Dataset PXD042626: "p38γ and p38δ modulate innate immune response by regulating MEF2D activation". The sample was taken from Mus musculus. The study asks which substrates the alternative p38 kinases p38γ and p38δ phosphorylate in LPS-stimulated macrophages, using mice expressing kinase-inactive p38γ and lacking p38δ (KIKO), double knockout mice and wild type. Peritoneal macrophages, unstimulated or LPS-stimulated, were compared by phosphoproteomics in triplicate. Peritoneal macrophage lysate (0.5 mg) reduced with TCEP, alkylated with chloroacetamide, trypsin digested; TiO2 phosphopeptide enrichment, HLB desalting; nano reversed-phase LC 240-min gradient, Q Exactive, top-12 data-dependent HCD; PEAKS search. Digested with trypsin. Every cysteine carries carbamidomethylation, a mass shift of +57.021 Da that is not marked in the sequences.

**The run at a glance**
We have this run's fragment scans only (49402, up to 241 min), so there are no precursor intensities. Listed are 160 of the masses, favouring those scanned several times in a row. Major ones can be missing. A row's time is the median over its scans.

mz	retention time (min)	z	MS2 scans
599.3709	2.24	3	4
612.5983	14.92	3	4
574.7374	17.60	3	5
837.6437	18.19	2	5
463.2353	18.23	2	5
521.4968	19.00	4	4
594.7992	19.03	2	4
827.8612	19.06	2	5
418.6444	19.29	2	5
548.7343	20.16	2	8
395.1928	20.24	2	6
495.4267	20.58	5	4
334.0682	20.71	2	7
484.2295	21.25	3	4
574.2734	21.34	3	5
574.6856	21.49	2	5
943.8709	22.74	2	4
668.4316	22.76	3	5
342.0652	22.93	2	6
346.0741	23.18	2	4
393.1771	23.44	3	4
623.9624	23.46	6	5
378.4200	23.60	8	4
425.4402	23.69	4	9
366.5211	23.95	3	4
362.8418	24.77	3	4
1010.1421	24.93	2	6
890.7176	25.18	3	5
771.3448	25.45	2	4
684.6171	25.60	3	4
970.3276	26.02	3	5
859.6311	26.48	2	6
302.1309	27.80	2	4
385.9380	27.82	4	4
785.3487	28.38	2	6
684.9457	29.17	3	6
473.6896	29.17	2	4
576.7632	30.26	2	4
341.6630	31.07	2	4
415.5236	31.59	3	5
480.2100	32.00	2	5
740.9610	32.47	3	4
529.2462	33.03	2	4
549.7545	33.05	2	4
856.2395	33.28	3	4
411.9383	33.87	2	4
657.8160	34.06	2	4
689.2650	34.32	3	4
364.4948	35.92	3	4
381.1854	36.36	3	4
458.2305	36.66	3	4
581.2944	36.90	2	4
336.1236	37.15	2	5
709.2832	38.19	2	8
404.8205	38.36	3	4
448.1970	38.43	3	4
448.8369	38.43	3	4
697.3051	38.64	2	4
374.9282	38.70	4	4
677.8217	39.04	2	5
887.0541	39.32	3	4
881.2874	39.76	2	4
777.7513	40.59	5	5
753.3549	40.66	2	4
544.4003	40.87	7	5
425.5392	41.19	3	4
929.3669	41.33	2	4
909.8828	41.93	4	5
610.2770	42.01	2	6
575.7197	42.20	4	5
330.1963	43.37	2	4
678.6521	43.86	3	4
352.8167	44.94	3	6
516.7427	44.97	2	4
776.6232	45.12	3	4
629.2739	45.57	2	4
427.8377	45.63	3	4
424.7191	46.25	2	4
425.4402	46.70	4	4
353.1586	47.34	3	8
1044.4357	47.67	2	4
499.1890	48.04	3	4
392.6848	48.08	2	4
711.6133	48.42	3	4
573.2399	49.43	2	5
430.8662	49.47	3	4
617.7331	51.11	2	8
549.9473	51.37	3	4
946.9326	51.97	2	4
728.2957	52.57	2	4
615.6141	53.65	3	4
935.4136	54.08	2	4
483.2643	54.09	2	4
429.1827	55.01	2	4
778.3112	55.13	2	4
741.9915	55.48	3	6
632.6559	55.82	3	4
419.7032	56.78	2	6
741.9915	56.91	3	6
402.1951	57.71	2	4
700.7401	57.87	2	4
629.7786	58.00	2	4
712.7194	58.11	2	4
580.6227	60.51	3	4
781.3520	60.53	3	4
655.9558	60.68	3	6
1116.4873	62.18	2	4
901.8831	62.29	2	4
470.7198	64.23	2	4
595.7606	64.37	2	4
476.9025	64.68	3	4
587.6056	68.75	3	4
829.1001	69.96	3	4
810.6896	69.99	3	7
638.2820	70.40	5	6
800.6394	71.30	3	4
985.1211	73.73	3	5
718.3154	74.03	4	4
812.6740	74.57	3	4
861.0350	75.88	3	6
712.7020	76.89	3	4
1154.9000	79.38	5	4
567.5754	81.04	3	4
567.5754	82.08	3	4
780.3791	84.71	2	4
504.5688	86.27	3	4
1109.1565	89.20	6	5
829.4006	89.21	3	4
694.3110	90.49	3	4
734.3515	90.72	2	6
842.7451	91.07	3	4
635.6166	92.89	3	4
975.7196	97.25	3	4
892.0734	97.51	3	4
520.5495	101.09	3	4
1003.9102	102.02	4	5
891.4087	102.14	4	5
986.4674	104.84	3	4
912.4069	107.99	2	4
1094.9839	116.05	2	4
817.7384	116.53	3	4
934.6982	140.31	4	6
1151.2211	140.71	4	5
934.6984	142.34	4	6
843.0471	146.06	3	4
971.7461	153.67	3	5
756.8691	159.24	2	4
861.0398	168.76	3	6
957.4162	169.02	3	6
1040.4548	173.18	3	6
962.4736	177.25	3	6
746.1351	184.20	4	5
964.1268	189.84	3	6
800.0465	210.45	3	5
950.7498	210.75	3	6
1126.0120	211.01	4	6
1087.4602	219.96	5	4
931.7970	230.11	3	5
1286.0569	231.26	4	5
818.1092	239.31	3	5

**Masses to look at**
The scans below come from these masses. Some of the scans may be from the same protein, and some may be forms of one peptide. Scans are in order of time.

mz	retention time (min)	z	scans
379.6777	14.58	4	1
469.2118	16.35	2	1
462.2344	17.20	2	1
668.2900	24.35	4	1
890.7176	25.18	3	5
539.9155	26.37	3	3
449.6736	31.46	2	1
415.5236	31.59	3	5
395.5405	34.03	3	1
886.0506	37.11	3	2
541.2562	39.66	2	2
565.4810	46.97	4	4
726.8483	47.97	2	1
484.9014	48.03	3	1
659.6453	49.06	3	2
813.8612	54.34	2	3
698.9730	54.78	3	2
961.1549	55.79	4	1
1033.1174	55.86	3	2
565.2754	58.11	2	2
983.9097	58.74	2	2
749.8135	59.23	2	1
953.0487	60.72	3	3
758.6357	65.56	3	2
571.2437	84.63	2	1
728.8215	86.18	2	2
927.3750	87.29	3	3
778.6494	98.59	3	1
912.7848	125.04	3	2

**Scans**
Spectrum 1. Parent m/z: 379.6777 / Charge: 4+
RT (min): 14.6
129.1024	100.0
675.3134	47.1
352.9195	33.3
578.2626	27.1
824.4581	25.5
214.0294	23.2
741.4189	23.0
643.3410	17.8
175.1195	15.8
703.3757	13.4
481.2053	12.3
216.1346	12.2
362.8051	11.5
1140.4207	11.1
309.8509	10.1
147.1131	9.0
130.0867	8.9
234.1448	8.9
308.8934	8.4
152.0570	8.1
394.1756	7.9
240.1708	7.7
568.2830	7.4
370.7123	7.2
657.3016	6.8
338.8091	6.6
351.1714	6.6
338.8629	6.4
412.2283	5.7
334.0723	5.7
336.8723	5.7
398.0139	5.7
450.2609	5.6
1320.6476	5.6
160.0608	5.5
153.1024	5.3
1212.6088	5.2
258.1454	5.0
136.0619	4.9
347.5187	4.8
Possible identities: {"KKSS[+79.9663]DSKPPSCSK": "possible", "KKS[+79.9663]SDSKPPSCSK": "possible", "KKSSDS[+79.9663]KPPSCSK": "unlikely"}
Too few site-determining ions to place the modification firmly.
Protein: Rho GTPase-activating protein 26 (Arhgap26, Q8BIY6)
Interpreted peaks, assuming the first:
147.1131,y1
234.1448,y2
394.1756,y3
481.2053,y4
578.2626,y5
675.3134,y6
129.1024,b2++
130.0867,y1-NH3
216.1346,y2-H2O
657.3016,y6-H2O
240.1708,b2-NH3

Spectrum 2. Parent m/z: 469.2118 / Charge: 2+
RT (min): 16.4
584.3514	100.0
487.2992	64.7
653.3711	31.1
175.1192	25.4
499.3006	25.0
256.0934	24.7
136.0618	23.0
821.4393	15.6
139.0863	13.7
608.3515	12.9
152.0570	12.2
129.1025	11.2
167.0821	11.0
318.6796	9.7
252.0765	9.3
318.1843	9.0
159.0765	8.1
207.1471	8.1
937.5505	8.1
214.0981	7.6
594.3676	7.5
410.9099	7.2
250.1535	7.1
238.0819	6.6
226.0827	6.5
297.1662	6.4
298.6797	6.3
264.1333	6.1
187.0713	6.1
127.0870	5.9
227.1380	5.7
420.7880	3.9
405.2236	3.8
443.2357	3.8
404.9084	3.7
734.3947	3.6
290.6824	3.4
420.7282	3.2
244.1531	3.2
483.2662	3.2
Possible identities: {"DAS[+79.9663]PPSKR": "probable"}
Protein: Death domain-associated protein 6 (Daxx, O35613)
Interpreted peaks:
175.1192,y1
487.2992,y4
244.1531,y4++
584.3514,y5
187.0713,b2
653.3711,y6-H3PO4
256.0934,b3-H3PO4
159.0765,a2

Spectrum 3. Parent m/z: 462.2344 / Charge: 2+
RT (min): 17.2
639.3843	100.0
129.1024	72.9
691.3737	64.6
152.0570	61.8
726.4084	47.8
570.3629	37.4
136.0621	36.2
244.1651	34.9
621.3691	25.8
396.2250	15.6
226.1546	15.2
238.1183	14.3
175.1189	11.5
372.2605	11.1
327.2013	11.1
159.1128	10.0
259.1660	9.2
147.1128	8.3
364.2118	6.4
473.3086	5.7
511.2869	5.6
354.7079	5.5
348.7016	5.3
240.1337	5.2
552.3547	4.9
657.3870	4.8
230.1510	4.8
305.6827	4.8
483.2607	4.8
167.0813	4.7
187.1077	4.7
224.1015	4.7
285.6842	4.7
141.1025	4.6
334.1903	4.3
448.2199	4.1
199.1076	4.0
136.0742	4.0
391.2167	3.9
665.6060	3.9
Possible identities: {"VSS[+79.9663]PTKPK": "probable"}
Protein: General transcription factor 3C polypeptide 2 (Gtf3c2, Q8BL74)
Interpreted peaks:
147.1128,y1
244.1651,y2
372.2605,y3
473.3086,y4
570.3629,y5
285.6842,y5++
187.1077,b2
129.1024,y1-H2O
226.1546,y2-H2O
552.3547,y5-H2O
639.3843,y6-H3PO4
726.4084,y7-H3PO4
159.1128,a2
327.2013,internal PTK

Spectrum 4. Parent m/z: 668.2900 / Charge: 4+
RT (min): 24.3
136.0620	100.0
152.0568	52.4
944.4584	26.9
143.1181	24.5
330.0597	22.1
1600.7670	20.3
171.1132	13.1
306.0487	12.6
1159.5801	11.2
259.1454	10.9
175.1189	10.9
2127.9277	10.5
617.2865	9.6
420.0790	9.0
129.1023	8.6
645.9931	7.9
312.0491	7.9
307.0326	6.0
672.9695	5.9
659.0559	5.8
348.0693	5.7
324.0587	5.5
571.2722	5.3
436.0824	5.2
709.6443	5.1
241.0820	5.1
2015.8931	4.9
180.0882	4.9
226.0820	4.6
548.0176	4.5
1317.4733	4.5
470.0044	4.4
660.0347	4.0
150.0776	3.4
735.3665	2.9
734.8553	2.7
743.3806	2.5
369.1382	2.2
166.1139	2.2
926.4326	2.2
Possible identities: {"AVEEQGDDQDS[+79.9663]EKSKPAGSDGERR": "probable"}
Protein: Heterogeneous nuclear ribonucleoprotein U-like protein 2 (Hnrnpul2, Q00PI9)
Interpreted peaks:
175.1189,y1
166.1139,y2++
259.1454,y4++
944.4584,y9
1159.5801,y11
171.1132,b2
743.3806,y14-H3PO4++
1600.7670,y15-H3PO4
2015.8931,y19-H3PO4
143.1181,a2

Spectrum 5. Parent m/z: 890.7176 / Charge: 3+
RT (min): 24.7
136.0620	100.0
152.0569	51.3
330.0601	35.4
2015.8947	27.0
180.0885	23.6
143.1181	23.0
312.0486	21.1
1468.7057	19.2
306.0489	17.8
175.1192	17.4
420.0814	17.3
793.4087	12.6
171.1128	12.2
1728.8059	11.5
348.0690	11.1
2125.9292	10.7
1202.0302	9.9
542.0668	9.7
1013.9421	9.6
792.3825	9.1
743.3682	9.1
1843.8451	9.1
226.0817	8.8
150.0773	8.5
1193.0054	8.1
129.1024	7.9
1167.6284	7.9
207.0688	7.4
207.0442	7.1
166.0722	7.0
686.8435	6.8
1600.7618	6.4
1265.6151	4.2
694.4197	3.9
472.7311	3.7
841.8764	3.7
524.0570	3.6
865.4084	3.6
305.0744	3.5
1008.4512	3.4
Possible identities: {"AVEEQGDDQDSEKS[+79.9663]KPAGSDGERR": "possible", "AVEEQGDDQDS[+79.9663]EKSKPAGSDGERR": "unlikely", "AVEEQGDDQDSEKSKPAGS[+79.9663]DGERR": "unlikely"}
Too few site-determining ions to place the modification firmly.
Protein: Heterogeneous nuclear ribonucleoprotein U-like protein 2 (Hnrnpul2, Q00PI9)
Interpreted peaks, assuming the first:
175.1192,y1
472.7311,y9++
171.1128,b2
743.3682,y14-H3PO4++
1600.7618,y15-H3PO4
1728.8059,y16-H3PO4
1843.8451,y17-H3PO4
2015.8947,y19-H3PO4
1008.4512,y19-H3PO4++
143.1181,a2

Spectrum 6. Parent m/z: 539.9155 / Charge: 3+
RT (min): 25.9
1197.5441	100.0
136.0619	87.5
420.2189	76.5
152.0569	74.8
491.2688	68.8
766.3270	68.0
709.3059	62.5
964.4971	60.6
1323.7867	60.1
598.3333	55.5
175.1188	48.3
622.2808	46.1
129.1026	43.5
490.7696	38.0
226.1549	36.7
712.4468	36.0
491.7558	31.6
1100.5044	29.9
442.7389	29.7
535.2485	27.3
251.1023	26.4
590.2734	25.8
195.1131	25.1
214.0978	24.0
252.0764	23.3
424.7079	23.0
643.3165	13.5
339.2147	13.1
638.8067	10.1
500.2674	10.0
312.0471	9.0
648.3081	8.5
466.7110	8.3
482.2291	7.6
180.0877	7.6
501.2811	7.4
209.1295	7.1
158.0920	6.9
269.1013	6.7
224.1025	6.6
Possible identities: {"KPPPPAS[+79.9663]PGSSDSSAR": "confident"}
Protein: Microtubule-associated protein 1S (Map1s, Q8C052)
Interpreted peaks:
175.1188,y1
420.2189,y4
535.2485,y5
622.2808,y6
709.3059,y7
766.3270,y8
226.1549,b2
158.0920,y1-NH3
466.7110,y10-H3PO4++
1100.5044,y12-H3PO4
1197.5441,y13-H3PO4
209.1295,b2-NH3

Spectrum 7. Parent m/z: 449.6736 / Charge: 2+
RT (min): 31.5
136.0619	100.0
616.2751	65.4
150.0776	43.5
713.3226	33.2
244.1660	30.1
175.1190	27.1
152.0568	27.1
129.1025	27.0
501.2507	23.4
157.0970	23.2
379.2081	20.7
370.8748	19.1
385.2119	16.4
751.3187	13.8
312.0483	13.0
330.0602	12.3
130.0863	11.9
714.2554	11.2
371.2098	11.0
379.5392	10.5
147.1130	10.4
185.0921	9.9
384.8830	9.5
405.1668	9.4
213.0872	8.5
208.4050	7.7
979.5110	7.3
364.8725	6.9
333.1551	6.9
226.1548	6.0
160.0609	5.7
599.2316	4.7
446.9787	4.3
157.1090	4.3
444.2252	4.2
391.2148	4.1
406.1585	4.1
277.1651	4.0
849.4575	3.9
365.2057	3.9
Possible identities: {"SPDGMS[+79.9663]PK": "confident"}
Protein: Unconventional myosin-IXb (Myo9b, Q9QY06)
Interpreted peaks:
147.1130,y1
244.1660,y2
599.2316,y5
714.2554,y6
406.1585,y7++
185.0921,b2
129.1025,y1-H2O
130.0863,y1-NH3
226.1548,y2-H2O
444.2252,y4-H3PO4
501.2507,y5-H3PO4
616.2751,y6-H3PO4
713.3226,y7-H3PO4
157.0970,a2

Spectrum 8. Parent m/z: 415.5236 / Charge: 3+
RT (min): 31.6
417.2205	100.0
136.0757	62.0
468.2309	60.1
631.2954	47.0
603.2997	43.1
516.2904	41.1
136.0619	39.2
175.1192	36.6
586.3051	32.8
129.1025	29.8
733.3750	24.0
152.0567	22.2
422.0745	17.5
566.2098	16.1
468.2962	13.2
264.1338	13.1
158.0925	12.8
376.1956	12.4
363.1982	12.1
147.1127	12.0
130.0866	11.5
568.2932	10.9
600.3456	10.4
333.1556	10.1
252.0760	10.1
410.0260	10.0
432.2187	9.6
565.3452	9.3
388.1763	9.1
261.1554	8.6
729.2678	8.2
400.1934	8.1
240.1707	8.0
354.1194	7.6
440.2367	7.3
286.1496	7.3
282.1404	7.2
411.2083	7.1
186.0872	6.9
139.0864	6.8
Possible identities: {"S[+79.9663]RGQGYVGGQR": "confident"}
Protein: Heterogeneous nuclear ribonucleoprotein U-like protein 2 (Hnrnpul2, Q00PI9)
Interpreted peaks:
175.1192,y1
417.2205,y4
516.2904,y5
566.2098,b5
729.2678,b6
158.0925,y1-NH3
286.1496,y2-NH3
400.1934,y4-NH3
411.2083,b4-H3PO4
468.2309,b5-H3PO4
631.2954,b6-H3PO4
186.0872,internal GQ
136.0757,imm. Y

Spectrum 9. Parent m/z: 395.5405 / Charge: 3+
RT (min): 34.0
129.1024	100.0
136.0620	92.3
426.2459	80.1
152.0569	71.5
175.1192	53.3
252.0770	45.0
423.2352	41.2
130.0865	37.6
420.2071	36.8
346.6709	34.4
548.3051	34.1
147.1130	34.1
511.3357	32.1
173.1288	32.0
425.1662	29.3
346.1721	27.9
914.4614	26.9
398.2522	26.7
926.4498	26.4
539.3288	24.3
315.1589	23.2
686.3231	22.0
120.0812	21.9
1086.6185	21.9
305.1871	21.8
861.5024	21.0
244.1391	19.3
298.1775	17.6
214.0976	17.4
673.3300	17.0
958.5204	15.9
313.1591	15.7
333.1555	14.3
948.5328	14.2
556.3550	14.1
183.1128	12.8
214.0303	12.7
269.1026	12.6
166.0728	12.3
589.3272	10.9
Possible identities: {"RSS[+79.9663]IIKDGTK": "probable", "RS[+79.9663]SIIKDGTK": "unlikely"}
Too few site-determining ions to place the modification firmly.
Protein: Inactive phospholipase C-like protein 2 (Plcl2, Q8K394)
Interpreted peaks, assuming the first:
147.1130,y1
305.1871,y3
420.2071,y4
548.3051,y5
244.1391,b2
129.1024,y1-H2O
130.0865,y1-NH3
313.1591,b3-H3PO4
426.2459,b4-H3PO4
539.3288,b5-H3PO4

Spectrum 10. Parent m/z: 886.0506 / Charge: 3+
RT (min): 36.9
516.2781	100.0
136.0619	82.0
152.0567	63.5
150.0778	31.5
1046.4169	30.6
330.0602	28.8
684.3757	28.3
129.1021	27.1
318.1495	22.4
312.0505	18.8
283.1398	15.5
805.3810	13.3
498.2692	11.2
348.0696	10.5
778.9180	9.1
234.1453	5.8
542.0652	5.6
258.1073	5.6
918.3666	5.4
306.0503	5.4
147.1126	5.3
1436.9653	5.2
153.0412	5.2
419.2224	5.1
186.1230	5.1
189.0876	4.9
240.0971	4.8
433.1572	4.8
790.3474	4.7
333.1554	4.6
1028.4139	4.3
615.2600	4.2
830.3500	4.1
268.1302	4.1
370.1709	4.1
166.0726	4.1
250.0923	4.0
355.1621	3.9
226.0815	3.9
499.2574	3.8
Possible identities: {"TDGKEEEEQPSTSATQSS[+79.9663]PAPGQSK": "possible", "TDGKEEEEQPSTSATQS[+79.9663]SPAPGQSK": "unlikely", "TDGKEEEEQPSTSAT[+79.9663]QSSPAPGQSK": "unlikely"}
Too few site-determining ions to place the modification firmly.
Protein: Histone acetyltransferase p300 (Ep300, B2RWS6), if the peptide is right
Interpreted peaks, assuming the first:
147.1126,y1
234.1453,y2
419.2224,y4
516.2781,y5
684.3757,y7
918.3666,b8
1046.4169,b9
129.1021,y1-H2O
498.2692,y5-H2O
499.2574,y5-NH3
1028.4139,b9-H2O
189.0876,a2
283.1398,internal PGQ
355.1621,internal EQP
370.1709,internal PGQS

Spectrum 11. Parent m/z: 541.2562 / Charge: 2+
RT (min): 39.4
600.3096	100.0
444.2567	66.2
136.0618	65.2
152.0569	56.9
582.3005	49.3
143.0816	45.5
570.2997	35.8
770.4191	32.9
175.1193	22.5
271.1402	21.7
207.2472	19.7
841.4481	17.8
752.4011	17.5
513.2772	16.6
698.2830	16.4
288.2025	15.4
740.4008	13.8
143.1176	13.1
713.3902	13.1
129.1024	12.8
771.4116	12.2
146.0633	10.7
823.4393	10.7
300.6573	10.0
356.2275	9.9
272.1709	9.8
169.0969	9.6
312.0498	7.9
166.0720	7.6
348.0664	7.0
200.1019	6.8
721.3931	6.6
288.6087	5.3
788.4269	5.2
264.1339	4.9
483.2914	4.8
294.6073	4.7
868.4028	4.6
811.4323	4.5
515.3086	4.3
Possible identities: {"AAAGISS[+79.9663]PATR": "confident"}
Protein: a variant or close relative of Unconventional myosin-IXb (Myo9b, Q9QY06)
Interpreted peaks:
175.1193,y1
444.2567,y4
698.2830,y6
143.0816,b2
271.1402,b4
513.2772,y5-H3PO4
600.3096,y6-H3PO4
300.6573,y6-H3PO4++
713.3902,y7-H3PO4
770.4191,y8-H3PO4
841.4481,y9-H3PO4
169.0969,internal PA
200.1019,internal AAG

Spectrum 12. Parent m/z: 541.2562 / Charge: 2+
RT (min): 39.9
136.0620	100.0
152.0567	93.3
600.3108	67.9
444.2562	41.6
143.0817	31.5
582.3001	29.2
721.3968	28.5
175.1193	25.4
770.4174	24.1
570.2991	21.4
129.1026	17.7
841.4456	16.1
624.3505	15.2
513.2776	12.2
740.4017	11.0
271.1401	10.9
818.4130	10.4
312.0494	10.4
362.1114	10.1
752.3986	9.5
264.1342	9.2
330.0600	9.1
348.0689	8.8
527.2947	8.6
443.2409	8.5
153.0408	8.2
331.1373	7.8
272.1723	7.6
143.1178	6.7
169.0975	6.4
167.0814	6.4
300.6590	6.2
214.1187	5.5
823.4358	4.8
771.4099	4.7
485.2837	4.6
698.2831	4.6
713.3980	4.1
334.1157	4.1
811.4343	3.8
Same precursor as scan 11 and at about the same time. The peaks in common include scan 11's b2, b4, y1, y4 and y6.
Possible identities: {"AAAGISS[+79.9663]PATR": "confident"}
Protein: a variant or close relative of Unconventional myosin-IXb (Myo9b, Q9QY06)
Interpreted peaks:
175.1193,y1
444.2562,y4
698.2831,y6
143.0817,b2
214.1187,b3
271.1401,b4
513.2776,y5-H3PO4
600.3108,y6-H3PO4
300.6590,y6-H3PO4++
713.3980,y7-H3PO4
770.4174,y8-H3PO4
841.4456,y9-H3PO4

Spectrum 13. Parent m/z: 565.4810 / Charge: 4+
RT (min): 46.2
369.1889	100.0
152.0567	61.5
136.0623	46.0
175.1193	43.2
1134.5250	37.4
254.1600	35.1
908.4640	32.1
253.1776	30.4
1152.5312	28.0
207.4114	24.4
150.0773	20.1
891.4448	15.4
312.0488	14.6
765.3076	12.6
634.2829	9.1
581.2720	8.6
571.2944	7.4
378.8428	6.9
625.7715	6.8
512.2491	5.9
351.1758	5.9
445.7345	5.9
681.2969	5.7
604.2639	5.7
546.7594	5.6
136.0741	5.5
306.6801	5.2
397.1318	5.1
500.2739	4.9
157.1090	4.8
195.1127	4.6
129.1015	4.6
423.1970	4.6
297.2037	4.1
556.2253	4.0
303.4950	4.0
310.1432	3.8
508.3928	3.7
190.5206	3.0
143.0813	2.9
Possible identities: {"RPDPDS[+79.9663]DEDEDYERERR": "confident"}
Protein: Splicing factor 45 (Rbm17, Q8JZX4)
Interpreted peaks:
175.1193,y1
908.4640,y6
303.4950,y6+++
512.2491,y7++
1152.5312,y8
634.2829,y9++
423.1970,y9+++
254.1600,b2
369.1889,b3
581.2720,b5
157.1090,y1-H2O
891.4448,y6-NH3
445.7345,y6-H2O++
1134.5250,y8-H2O
625.7715,y9-NH3++
351.1758,b3-H2O
765.3076,b7-H3PO4
571.2944,internal ERER
136.0741,imm. Y

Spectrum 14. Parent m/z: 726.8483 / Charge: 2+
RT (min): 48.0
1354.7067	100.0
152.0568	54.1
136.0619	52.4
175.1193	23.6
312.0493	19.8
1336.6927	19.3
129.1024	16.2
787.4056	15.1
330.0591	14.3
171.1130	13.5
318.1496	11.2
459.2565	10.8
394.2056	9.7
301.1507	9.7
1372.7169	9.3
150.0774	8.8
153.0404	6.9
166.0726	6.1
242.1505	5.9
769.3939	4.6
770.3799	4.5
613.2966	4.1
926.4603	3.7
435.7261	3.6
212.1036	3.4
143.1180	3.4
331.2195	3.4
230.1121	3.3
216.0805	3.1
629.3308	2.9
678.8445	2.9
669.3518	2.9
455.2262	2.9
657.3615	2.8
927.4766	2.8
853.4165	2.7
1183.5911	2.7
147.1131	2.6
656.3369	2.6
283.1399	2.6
Possible identities: {"ATGAALT[+79.9663]PTEERR": "confident"}
Protein: Unconventional myosin-IXb (Myo9b, Q9QY06)
Interpreted peaks:
175.1193,y1
331.2195,y2
787.4056,y6
394.2056,y6++
230.1121,b3
301.1507,b4
769.3939,y6-H2O
770.3799,y6-NH3
435.7261,y7-H3PO4++
212.1036,b3-H2O
283.1399,b4-H2O

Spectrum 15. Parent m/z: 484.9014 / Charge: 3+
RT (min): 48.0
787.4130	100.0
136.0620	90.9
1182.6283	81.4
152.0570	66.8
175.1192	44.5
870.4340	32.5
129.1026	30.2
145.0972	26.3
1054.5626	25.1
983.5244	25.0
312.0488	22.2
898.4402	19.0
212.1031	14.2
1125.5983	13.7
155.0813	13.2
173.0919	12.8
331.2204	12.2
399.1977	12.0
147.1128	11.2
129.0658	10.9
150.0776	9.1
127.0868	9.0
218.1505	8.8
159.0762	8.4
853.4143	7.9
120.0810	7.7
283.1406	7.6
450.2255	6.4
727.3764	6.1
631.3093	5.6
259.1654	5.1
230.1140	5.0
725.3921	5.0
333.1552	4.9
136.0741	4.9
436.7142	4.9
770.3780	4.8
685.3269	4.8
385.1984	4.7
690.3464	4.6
Same neutral mass as scan 14, at another charge and at about the same time. Recurring here: scan 14's b3, y1, y2 and y6.
Possible identities: {"ATGAALT[+79.9663]PTEERR": "confident"}
Protein: Unconventional myosin-IXb (Myo9b, Q9QY06)
Interpreted peaks:
175.1192,y1
331.2204,y2
690.3464,y5
787.4130,y6
173.0919,b2
230.1140,b3
770.3780,y6-NH3
385.1984,y6-H2O++
983.5244,y8-H3PO4
1054.5626,y9-H3PO4
1125.5983,y10-H3PO4
1182.6283,y11-H3PO4
155.0813,b2-H2O
212.1031,b3-H2O
283.1406,b4-H2O
145.0972,a2
129.0658,internal GA
159.0762,internal TG

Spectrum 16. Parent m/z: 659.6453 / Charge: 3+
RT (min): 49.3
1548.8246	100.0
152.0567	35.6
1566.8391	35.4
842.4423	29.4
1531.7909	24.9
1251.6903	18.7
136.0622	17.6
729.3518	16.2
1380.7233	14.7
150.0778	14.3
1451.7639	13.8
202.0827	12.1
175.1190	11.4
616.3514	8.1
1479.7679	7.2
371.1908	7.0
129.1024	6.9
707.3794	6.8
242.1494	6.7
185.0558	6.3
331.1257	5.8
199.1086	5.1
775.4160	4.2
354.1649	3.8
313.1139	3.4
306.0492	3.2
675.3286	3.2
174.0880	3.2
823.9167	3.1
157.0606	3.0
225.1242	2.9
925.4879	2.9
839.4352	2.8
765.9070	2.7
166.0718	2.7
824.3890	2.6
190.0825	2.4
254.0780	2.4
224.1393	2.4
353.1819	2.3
Possible identities: {"NSEPAEGLRT[+79.9663]PEGQQKR": "confident"}
Protein: Death domain-associated protein 6 (Daxx, O35613)
Interpreted peaks:
175.1190,y1
616.3514,y5
842.4423,y7
675.3286,y11++
823.9167,y14++
202.0827,b2
331.1257,b3
925.4879,y8-H3PO4
1251.6903,y11-H3PO4
1380.7233,y12-H3PO4
1451.7639,y13-H3PO4
1548.8246,y14-H3PO4
839.4352,y15-H3PO4++
185.0558,b2-NH3
313.1139,b3-H2O
174.0880,a2
371.1908,internal AEGL

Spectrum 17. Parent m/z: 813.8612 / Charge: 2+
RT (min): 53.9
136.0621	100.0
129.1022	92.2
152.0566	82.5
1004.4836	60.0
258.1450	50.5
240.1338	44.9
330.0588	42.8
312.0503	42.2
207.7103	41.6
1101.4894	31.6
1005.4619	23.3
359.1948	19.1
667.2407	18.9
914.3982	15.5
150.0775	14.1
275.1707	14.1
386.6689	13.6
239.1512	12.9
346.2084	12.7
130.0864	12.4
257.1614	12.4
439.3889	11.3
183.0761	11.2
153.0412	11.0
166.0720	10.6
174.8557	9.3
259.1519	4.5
Possible identities: {"KETPS[+79.9663]PEMETAAQK": "probable"}
Protein: Unconventional myosin-IXb (Myo9b, Q9QY06)
Interpreted peaks:
275.1707,y2
346.2084,y3
1004.4836,y9
258.1450,b2
359.1948,b3
129.1022,y1-H2O
130.0864,y1-NH3
257.1614,y2-H2O
240.1338,b2-H2O

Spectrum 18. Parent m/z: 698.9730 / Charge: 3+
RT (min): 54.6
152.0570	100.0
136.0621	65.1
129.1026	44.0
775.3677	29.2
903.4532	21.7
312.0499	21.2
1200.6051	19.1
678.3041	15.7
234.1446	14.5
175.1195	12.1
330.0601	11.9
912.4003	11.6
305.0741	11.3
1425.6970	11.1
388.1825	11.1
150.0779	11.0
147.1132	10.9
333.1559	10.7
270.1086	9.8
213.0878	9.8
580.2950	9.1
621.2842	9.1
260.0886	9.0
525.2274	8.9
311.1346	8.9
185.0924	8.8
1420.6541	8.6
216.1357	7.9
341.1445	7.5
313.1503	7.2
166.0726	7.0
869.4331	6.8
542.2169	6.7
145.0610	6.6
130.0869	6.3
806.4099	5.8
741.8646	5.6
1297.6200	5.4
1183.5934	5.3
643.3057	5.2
Possible identities: {"KSGDPSAGPDAGLS[+79.9663]PGSQGDSK": "probable"}
Protein: Unconventional myosin-IXb (Myo9b, Q9QY06)
Interpreted peaks:
147.1132,y1
234.1446,y2
621.2842,y6
678.3041,y7
775.3677,y8
216.1357,b2
388.1825,b4
643.3057,b7
912.4003,b10
129.1026,y1-H2O
130.0869,y1-NH3
1297.6200,y14-H3PO4
313.1503,b7-H2O++
260.0886,internal SGD
270.1086,internal GDP
341.1445,internal AGPD
525.2274,internal PSAGPD
542.2169,internal PGSQGD

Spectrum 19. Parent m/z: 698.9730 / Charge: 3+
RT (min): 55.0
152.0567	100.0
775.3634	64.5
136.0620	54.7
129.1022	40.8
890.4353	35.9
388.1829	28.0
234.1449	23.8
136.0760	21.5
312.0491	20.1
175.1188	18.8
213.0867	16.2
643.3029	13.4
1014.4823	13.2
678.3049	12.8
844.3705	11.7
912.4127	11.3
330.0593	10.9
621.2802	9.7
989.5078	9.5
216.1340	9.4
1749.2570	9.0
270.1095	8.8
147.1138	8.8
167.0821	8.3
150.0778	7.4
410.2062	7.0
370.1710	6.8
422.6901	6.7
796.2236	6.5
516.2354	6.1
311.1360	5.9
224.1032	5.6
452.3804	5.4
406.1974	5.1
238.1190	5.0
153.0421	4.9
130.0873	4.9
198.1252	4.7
Same precursor as scan 18 and at about the same time. Recurring here: scan 18's b4, b7, b10, y1, y2, y6, y7 and y8.
Possible identities: {"KSGDPSAGPDAGLS[+79.9663]PGSQGDSK": "confident"}
Protein: Unconventional myosin-IXb (Myo9b, Q9QY06)
Interpreted peaks:
147.1138,y1
234.1449,y2
406.1974,y4
621.2802,y6
678.3049,y7
775.3634,y8
216.1340,b2
388.1829,b4
643.3029,b7
912.4127,b10
129.1022,y1-H2O
130.0873,y1-NH3
516.2354,y5-H2O
844.3705,y9-H3PO4
422.6901,y9-H3PO4++
1014.4823,y11-H3PO4
198.1252,b2-H2O
370.1710,b4-H2O
270.1095,internal GDP
410.2062,internal PSAGP

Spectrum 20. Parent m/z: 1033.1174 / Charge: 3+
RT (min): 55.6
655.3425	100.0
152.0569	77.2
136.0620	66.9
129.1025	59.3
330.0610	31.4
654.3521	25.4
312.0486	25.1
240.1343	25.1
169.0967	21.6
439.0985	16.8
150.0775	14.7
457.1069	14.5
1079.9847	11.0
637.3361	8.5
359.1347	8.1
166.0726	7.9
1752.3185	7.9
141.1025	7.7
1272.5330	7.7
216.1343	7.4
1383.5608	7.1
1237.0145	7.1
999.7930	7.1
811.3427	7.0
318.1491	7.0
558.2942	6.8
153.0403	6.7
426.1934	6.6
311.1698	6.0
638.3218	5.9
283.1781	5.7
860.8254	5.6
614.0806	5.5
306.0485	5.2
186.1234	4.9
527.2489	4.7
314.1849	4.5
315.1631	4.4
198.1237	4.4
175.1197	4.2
Possible identities: unassigned

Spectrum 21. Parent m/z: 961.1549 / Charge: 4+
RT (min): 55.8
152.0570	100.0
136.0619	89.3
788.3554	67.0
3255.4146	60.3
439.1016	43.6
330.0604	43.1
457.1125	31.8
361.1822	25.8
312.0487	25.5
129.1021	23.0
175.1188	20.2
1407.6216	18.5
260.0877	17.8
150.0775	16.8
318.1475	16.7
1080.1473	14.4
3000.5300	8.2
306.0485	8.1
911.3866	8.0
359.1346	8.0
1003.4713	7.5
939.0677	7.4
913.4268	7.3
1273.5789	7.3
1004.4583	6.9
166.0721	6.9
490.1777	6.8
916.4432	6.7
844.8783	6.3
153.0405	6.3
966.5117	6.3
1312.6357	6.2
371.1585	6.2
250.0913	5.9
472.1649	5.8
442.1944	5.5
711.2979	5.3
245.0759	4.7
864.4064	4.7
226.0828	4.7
Possible identities: {"SGDETPGS[+79.9663]EAPGDKAVEEQGDDQDSEKSKPAGSDGER": "unlikely", "SGDETPGSEAPGDKAVEEQGDDQDS[+79.9663]EKSKPAGSDGER": "unlikely"}
Too few site-determining ions to place the modification firmly.
Protein: Heterogeneous nuclear ribonucleoprotein U-like protein 2 (Hnrnpul2, Q00PI9), if the peptide is right
Interpreted peaks, assuming the first:
175.1188,y1
361.1822,y3
788.3554,y8
916.4432,y9
1003.4713,y10
260.0877,b3
490.1777,b5
844.8783,y16-NH3++
1407.6216,y27-NH3++
472.1649,b5-H2O

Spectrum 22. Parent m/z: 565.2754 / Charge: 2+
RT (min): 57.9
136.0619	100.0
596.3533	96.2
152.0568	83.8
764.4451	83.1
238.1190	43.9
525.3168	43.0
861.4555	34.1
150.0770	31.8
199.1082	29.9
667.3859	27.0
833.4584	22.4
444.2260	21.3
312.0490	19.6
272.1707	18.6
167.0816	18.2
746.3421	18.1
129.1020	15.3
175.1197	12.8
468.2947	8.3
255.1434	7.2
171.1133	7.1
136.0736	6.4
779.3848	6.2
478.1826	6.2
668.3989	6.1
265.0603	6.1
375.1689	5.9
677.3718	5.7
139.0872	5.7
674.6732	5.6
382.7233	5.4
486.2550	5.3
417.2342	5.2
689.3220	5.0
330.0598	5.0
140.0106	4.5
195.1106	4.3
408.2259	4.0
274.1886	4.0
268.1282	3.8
Possible identities: {"TPS[+79.9663]PAAGPVPR": "confident"}
Protein: Inactive phospholipase C-like protein 2 (Plcl2, Q8K394)
Interpreted peaks:
175.1197,y1
272.1707,y2
468.2947,y4
525.3168,y5
596.3533,y6
667.3859,y7
764.4451,y8
382.7233,y8++
199.1082,b2
255.1434,y2-NH3
833.4584,y9-H3PO4
417.2342,y9-H3PO4++
268.1282,b3-H3PO4
171.1133,a2
265.0603,internal PS[+79.9663]

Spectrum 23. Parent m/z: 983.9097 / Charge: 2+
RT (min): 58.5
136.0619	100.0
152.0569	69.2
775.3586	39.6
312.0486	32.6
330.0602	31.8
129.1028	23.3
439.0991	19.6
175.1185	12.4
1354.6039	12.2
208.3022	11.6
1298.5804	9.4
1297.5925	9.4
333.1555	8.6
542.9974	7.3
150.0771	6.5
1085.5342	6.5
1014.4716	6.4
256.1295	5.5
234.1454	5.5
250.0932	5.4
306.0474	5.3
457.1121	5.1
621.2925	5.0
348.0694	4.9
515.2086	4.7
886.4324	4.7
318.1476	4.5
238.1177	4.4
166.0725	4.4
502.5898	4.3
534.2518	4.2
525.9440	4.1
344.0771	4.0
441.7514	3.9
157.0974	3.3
Compared with scan 18, this peptide measures about 128.09 Da lighter. Recurring here: scan 18's y2, y6 and y8. Moved by the same mass: that scan's b7 to 515.2086 (b6 here).
Possible identities: {"SGDPSAGPDAGLS[+79.9663]PGSQGDSK": "probable"}
Protein: Unconventional myosin-IXb (Myo9b, Q9QY06)
Interpreted peaks:
234.1454,y2
534.2518,y5
621.2925,y6
775.3586,y8
515.2086,b6
129.1028,y1-H2O
1085.5342,y12-H3PO4
1297.5925,y14-H3PO4

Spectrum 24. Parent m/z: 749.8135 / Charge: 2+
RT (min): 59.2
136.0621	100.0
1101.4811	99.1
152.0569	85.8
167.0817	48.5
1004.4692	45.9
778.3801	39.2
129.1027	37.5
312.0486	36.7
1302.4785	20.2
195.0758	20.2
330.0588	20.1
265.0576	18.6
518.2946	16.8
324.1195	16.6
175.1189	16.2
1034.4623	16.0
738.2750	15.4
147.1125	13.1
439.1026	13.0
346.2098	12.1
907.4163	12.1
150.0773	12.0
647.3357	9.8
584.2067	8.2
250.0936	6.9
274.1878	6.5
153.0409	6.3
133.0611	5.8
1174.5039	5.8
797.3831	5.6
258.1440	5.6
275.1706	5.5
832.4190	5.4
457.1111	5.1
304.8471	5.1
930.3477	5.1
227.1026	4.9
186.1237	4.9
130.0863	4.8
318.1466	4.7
Compared with scan 17, this peptide measures about 128.10 Da lighter. Shared peaks include that scan's y2, y3 and y9.
Possible identities: {"ETPS[+79.9663]PEMETAAQK": "possible", "ET[+79.9663]PSPEMETAAQK": "unlikely"}
Too few site-determining ions to place the modification firmly.
Protein: Unconventional myosin-IXb (Myo9b, Q9QY06)
Interpreted peaks, assuming the first:
147.1125,y1
275.1706,y2
346.2098,y3
518.2946,y5
647.3357,y6
778.3801,y7
907.4163,y8
1004.4692,y9
129.1027,y1-H2O
130.0863,y1-NH3
258.1440,y2-NH3

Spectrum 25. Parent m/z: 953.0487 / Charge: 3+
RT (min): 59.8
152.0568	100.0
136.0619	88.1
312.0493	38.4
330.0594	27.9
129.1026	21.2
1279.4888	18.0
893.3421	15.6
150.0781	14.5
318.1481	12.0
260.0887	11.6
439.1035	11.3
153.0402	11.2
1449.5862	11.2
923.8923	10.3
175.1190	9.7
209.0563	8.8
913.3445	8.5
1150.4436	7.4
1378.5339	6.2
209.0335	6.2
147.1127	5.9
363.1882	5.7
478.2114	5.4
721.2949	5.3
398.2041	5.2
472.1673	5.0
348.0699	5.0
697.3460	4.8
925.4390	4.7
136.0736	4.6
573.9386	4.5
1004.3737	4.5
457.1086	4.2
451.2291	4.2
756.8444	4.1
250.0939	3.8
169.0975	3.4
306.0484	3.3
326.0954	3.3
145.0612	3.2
Possible identities: {"SGDET[+79.9663]PGSEAPGDKAVEEQGDDQDSEK": "probable", "SGDETPGS[+79.9663]EAPGDKAVEEQGDDQDSEK": "unlikely"}
Too few site-determining ions to place the modification firmly.
Protein: Heterogeneous nuclear ribonucleoprotein U-like protein 2 (Hnrnpul2, Q00PI9)
Interpreted peaks, assuming the first:
147.1127,y1
363.1882,y3
478.2114,y4
721.2949,y6
893.3421,y8
1150.4436,y10
1279.4888,y11
1378.5339,y12
1449.5862,y13
923.8923,y17++
145.0612,b2
260.0887,b3
129.1026,y1-H2O
1004.3737,y9-NH3
472.1673,b5-H3PO4
913.3445,b10-H3PO4
398.2041,internal PGDK

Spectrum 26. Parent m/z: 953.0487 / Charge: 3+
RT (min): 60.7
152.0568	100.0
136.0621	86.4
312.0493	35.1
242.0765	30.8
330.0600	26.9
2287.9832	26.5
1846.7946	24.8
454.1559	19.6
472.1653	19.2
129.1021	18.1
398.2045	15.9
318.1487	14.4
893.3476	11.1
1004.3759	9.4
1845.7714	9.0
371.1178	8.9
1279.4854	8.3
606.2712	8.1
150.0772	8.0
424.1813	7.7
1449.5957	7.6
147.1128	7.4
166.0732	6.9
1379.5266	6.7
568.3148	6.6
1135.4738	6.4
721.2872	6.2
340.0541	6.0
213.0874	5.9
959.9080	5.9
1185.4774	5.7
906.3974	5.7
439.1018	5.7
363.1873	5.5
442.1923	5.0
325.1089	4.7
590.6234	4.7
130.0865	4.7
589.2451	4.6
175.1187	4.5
The same precursor as scan 25. A modification may sit on another residue here, which would move the fragments between the two sites. Shared peaks include scan 25's y1, y3, y8, y11 and y13.
Possible identities: {"S[+79.9663]GDETPGSEAPGDKAVEEQGDDQDSEK": "probable"}
Protein: Heterogeneous nuclear ribonucleoprotein U-like protein 2 (Hnrnpul2, Q00PI9)
Interpreted peaks:
147.1128,y1
363.1873,y3
606.2712,y5
893.3476,y8
1279.4854,y11
1449.5957,y13
1846.7946,y17
2287.9832,y22
340.0541,b3
129.1021,y1-H2O
130.0865,y1-NH3
589.2451,y5-NH3
1004.3759,y9-NH3
242.0765,b3-H3PO4
371.1178,b4-H3PO4
472.1653,b5-H3PO4
398.2045,internal PGDK
442.1923,internal PGSEA

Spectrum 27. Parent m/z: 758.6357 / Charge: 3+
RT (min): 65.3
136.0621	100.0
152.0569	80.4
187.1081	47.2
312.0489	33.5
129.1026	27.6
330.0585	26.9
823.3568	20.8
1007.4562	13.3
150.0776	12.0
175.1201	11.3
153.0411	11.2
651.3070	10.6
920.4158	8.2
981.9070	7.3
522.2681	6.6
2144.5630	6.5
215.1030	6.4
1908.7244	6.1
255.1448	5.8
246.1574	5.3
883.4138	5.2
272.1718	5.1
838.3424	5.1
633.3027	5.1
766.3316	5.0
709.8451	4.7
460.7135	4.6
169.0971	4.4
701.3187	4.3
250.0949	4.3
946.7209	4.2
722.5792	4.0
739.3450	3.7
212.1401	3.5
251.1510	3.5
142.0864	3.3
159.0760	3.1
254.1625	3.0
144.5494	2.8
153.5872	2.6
Possible identities: {"DVGTEPRS[+79.9663]DDDSPGDESYPR": "possible", "DVGT[+79.9663]EPRSDDDSPGDESYPR": "unlikely", "DVGTEPRSDDDS[+79.9663]PGDESYPR": "unlikely"}
Too few site-determining ions to place the modification firmly.
Protein: Lysosomal-trafficking regulator (Lyst, P97412)
Interpreted peaks, assuming the first:
175.1201,y1
272.1718,y2
522.2681,y4
651.3070,y5
766.3316,y6
823.3568,y7
920.4158,y8
460.7135,y8++
1007.4562,y9
215.1030,b2
254.1625,y2-H2O
255.1448,y2-NH3
633.3027,y5-H2O
187.1081,a2

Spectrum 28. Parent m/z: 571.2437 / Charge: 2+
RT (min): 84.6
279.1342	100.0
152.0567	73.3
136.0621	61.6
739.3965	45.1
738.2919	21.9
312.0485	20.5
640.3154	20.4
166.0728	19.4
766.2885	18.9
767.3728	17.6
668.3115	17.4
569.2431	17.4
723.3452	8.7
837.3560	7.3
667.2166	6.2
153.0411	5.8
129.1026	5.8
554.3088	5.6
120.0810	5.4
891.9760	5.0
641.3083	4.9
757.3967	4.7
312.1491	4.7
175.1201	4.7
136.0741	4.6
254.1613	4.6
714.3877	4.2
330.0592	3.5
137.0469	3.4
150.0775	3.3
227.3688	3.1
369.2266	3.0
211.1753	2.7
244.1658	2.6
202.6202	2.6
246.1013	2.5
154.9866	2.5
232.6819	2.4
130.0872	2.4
Possible identities: no reliable match

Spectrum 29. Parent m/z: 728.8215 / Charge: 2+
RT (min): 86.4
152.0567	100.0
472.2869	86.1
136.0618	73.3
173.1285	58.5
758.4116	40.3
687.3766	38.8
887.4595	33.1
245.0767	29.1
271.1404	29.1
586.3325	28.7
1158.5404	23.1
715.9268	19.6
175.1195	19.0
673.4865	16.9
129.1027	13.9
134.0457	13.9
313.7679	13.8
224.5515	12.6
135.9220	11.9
Possible identities: {"SLS[+79.9663]SDEATNPISR": "possible", "SLSS[+79.9663]DEATNPISR": "unlikely", "S[+79.9663]LSSDEATNPISR": "unlikely"}
Too few site-determining ions to place the modification firmly.
Protein: FMR1-interacting protein NUFIP2 (Nufip2, Q5F2E7)
Interpreted peaks, assuming the first:
175.1195,y1
472.2869,y4
586.3325,y5
687.3766,y6
758.4116,y7
887.4595,y8
1158.5404,y11-H3PO4
173.1285,a2
245.0767,internal DE

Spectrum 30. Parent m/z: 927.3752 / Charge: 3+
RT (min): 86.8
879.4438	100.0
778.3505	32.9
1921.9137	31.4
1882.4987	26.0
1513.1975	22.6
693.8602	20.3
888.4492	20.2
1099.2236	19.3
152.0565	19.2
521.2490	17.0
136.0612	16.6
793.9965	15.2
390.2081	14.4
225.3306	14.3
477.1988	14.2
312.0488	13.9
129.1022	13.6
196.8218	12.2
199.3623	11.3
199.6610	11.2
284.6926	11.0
Possible identities: {"KLS[+79.9663]SNCSGVEGDVTDEDEGAEMSQR": "unlikely", "KLSS[+79.9663]NCSGVEGDVTDEDEGAEMSQR": "unlikely", "KLSSNCS[+79.9663]GVEGDVTDEDEGAEMSQR": "unlikely", "KLSSNCSGVEGDVT[+79.9663]DEDEGAEMSQR": "unlikely"}
Too few site-determining ions to place the modification firmly.
Protein: Inactive phospholipase C-like protein 2 (Plcl2, Q8K394), if the peptide is right
Interpreted peaks, assuming the first:
390.2081,y3
521.2490,y4
778.3505,y7

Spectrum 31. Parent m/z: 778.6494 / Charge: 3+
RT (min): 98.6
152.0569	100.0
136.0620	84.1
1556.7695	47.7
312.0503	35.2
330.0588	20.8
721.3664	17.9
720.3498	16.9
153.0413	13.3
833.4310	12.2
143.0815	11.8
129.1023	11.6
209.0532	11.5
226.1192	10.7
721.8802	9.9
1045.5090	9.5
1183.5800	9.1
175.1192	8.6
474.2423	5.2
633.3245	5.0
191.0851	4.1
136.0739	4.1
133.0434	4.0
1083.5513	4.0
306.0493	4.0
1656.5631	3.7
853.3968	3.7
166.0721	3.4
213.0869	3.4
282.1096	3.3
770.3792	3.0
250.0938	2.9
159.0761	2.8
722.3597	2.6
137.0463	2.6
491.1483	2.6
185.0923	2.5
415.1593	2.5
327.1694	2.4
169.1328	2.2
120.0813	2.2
Possible identities: {"SMCENSPQTSS[+79.9663]PDLSSEELR": "unlikely", "SMCENS[+79.9663]PQTSSPDLSSEELR": "unlikely", "SMCENSPQTS[+79.9663]SPDLSSEELR": "unlikely", "S[+79.9663]MCENSPQTSSPDLSSEELR": "unlikely"}
Too few site-determining ions to place the modification firmly.
Protein: Ataxin-3 (Atxn3, Q9CVD2)
Interpreted peaks, assuming the first:
175.1192,y1
633.3245,y5
720.3498,y6
833.4310,y7
1045.5090,y9
191.0851,a2
133.0434,imm. C(cam)

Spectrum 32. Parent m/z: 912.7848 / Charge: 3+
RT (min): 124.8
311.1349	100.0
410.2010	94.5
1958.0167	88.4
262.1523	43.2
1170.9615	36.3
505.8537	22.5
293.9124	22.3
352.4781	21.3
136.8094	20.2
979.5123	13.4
Possible identities: {"[-17.0265]-QAQVVGDPPGSPS[+79.9663]PVQRPTTLALDSR": "unlikely", "[-17.0265]-QAQVVGDPPGS[+79.9663]PSPVQRPTTLALDSR": "unlikely", "[-17.0265]-QAQVVGDPPGSPSPVQRPTT[+79.9663]LALDSR": "unlikely"}
Too few site-determining ions to place the modification firmly.
Protein: Unconventional myosin-IXb (Myo9b, Q9QY06), if the peptide is right
Interpreted peaks, assuming the first:
262.1523,y2
311.1349,b3
410.2010,b4
1958.0167,y19-H3PO4
979.5123,y19-H3PO4++

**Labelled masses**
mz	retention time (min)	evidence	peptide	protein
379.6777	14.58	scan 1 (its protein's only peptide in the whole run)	KKSS[+79.9663]DSKPPSCSK (site uncertain)	Arhgap26 (rests on one peptide)
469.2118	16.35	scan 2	DAS[+79.9663]PPSKR	Daxx
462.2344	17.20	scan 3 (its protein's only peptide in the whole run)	VSS[+79.9663]PTKPK	Gtf3c2 (rests on one peptide)
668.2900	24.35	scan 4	AVEEQGDDQDS[+79.9663]EKSKPAGSDGERR	Hnrnpul2
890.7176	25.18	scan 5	AVEEQGDDQDSEKS[+79.9663]KPAGSDGERR (site uncertain)	Hnrnpul2
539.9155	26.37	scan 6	KPPPPAS[+79.9663]PGSSDSSAR	Map1s
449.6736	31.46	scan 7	SPDGMS[+79.9663]PK	Myo9b
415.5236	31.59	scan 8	S[+79.9663]RGQGYVGGQR	Hnrnpul2
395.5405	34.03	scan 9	RSS[+79.9663]IIKDGTK (site uncertain)	Plcl2
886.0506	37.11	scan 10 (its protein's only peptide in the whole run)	TDGKEEEEQPSTSATQSS[+79.9663]PAPGQSK (uncertain)	Ep300, if the peptide is right (rests on one peptide)
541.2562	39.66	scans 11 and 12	AAAGISS[+79.9663]PATR	a variant or close relative of Myo9b
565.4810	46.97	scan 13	RPDPDS[+79.9663]DEDEDYERERR	Rbm17
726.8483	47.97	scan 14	ATGAALT[+79.9663]PTEERR	Myo9b
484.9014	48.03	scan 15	ATGAALT[+79.9663]PTEERR	Myo9b
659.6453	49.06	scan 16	NSEPAEGLRT[+79.9663]PEGQQKR	Daxx
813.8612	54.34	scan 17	KETPS[+79.9663]PEMETAAQK	Myo9b
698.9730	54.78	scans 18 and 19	KSGDPSAGPDAGLS[+79.9663]PGSQGDSK	Myo9b
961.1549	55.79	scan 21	SGDETPGS[+79.9663]EAPGDKAVEEQGDDQDSEKSKPAGSDGER (only a guess)	Hnrnpul2, if the peptide is right
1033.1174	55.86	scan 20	unknown	-
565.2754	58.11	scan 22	TPS[+79.9663]PAAGPVPR	Plcl2
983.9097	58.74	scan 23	SGDPSAGPDAGLS[+79.9663]PGSQGDSK	Myo9b
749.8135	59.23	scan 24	ETPS[+79.9663]PEMETAAQK (site uncertain)	Myo9b
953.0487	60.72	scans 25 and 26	S[+79.9663]GDETPGSEAPGDKAVEEQGDDQDSEK	Hnrnpul2
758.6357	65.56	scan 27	DVGTEPRS[+79.9663]DDDSPGDESYPR (site uncertain)	Lyst
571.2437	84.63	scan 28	unknown	-
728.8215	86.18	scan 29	SLS[+79.9663]SDEATNPISR (site uncertain)	Nufip2
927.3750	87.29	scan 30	KLS[+79.9663]SNCSGVEGDVTDEDEGAEMSQR (only a guess)	Plcl2, if the peptide is right
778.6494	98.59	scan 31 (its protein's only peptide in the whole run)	SMCENSPQTSS[+79.9663]PDLSSEELR (site uncertain)	Atxn3 (rests on one peptide)
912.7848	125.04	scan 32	[-17.0265]-QAQVVGDPPGSPS[+79.9663]PVQRPTTLALDSR (only a guess)	Myo9b, if the peptide is right

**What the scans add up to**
- Scans 2 and 16: 2 peptides of Death domain-associated protein 6 (Daxx, O35613). These scans cover residues 514-530 and 624-631 of its 739 residues.
- Scans 4, 5, 8, 25 and 26: 3 peptides of Heterogeneous nuclear ribonucleoprotein U-like protein 2 (Hnrnpul2, Q00PI9). These scans cover residues 159-196 and 653-663 of its 745 residues. Scan 21 may belong here too.
- Scans 7, 11, 12, 14, 15, 17, 18, 19, 23 and 24: 7 peptides of Unconventional myosin-IXb (Myo9b, Q9QY06) or of its close relatives. Scan 32 may belong here too.
- Scans 9 and 22: 2 peptides of Inactive phospholipase C-like protein 2 (Plcl2, Q8K394). These scans cover residues 85-95 and 105-114 of its 1128 residues. Scan 30 may belong here too.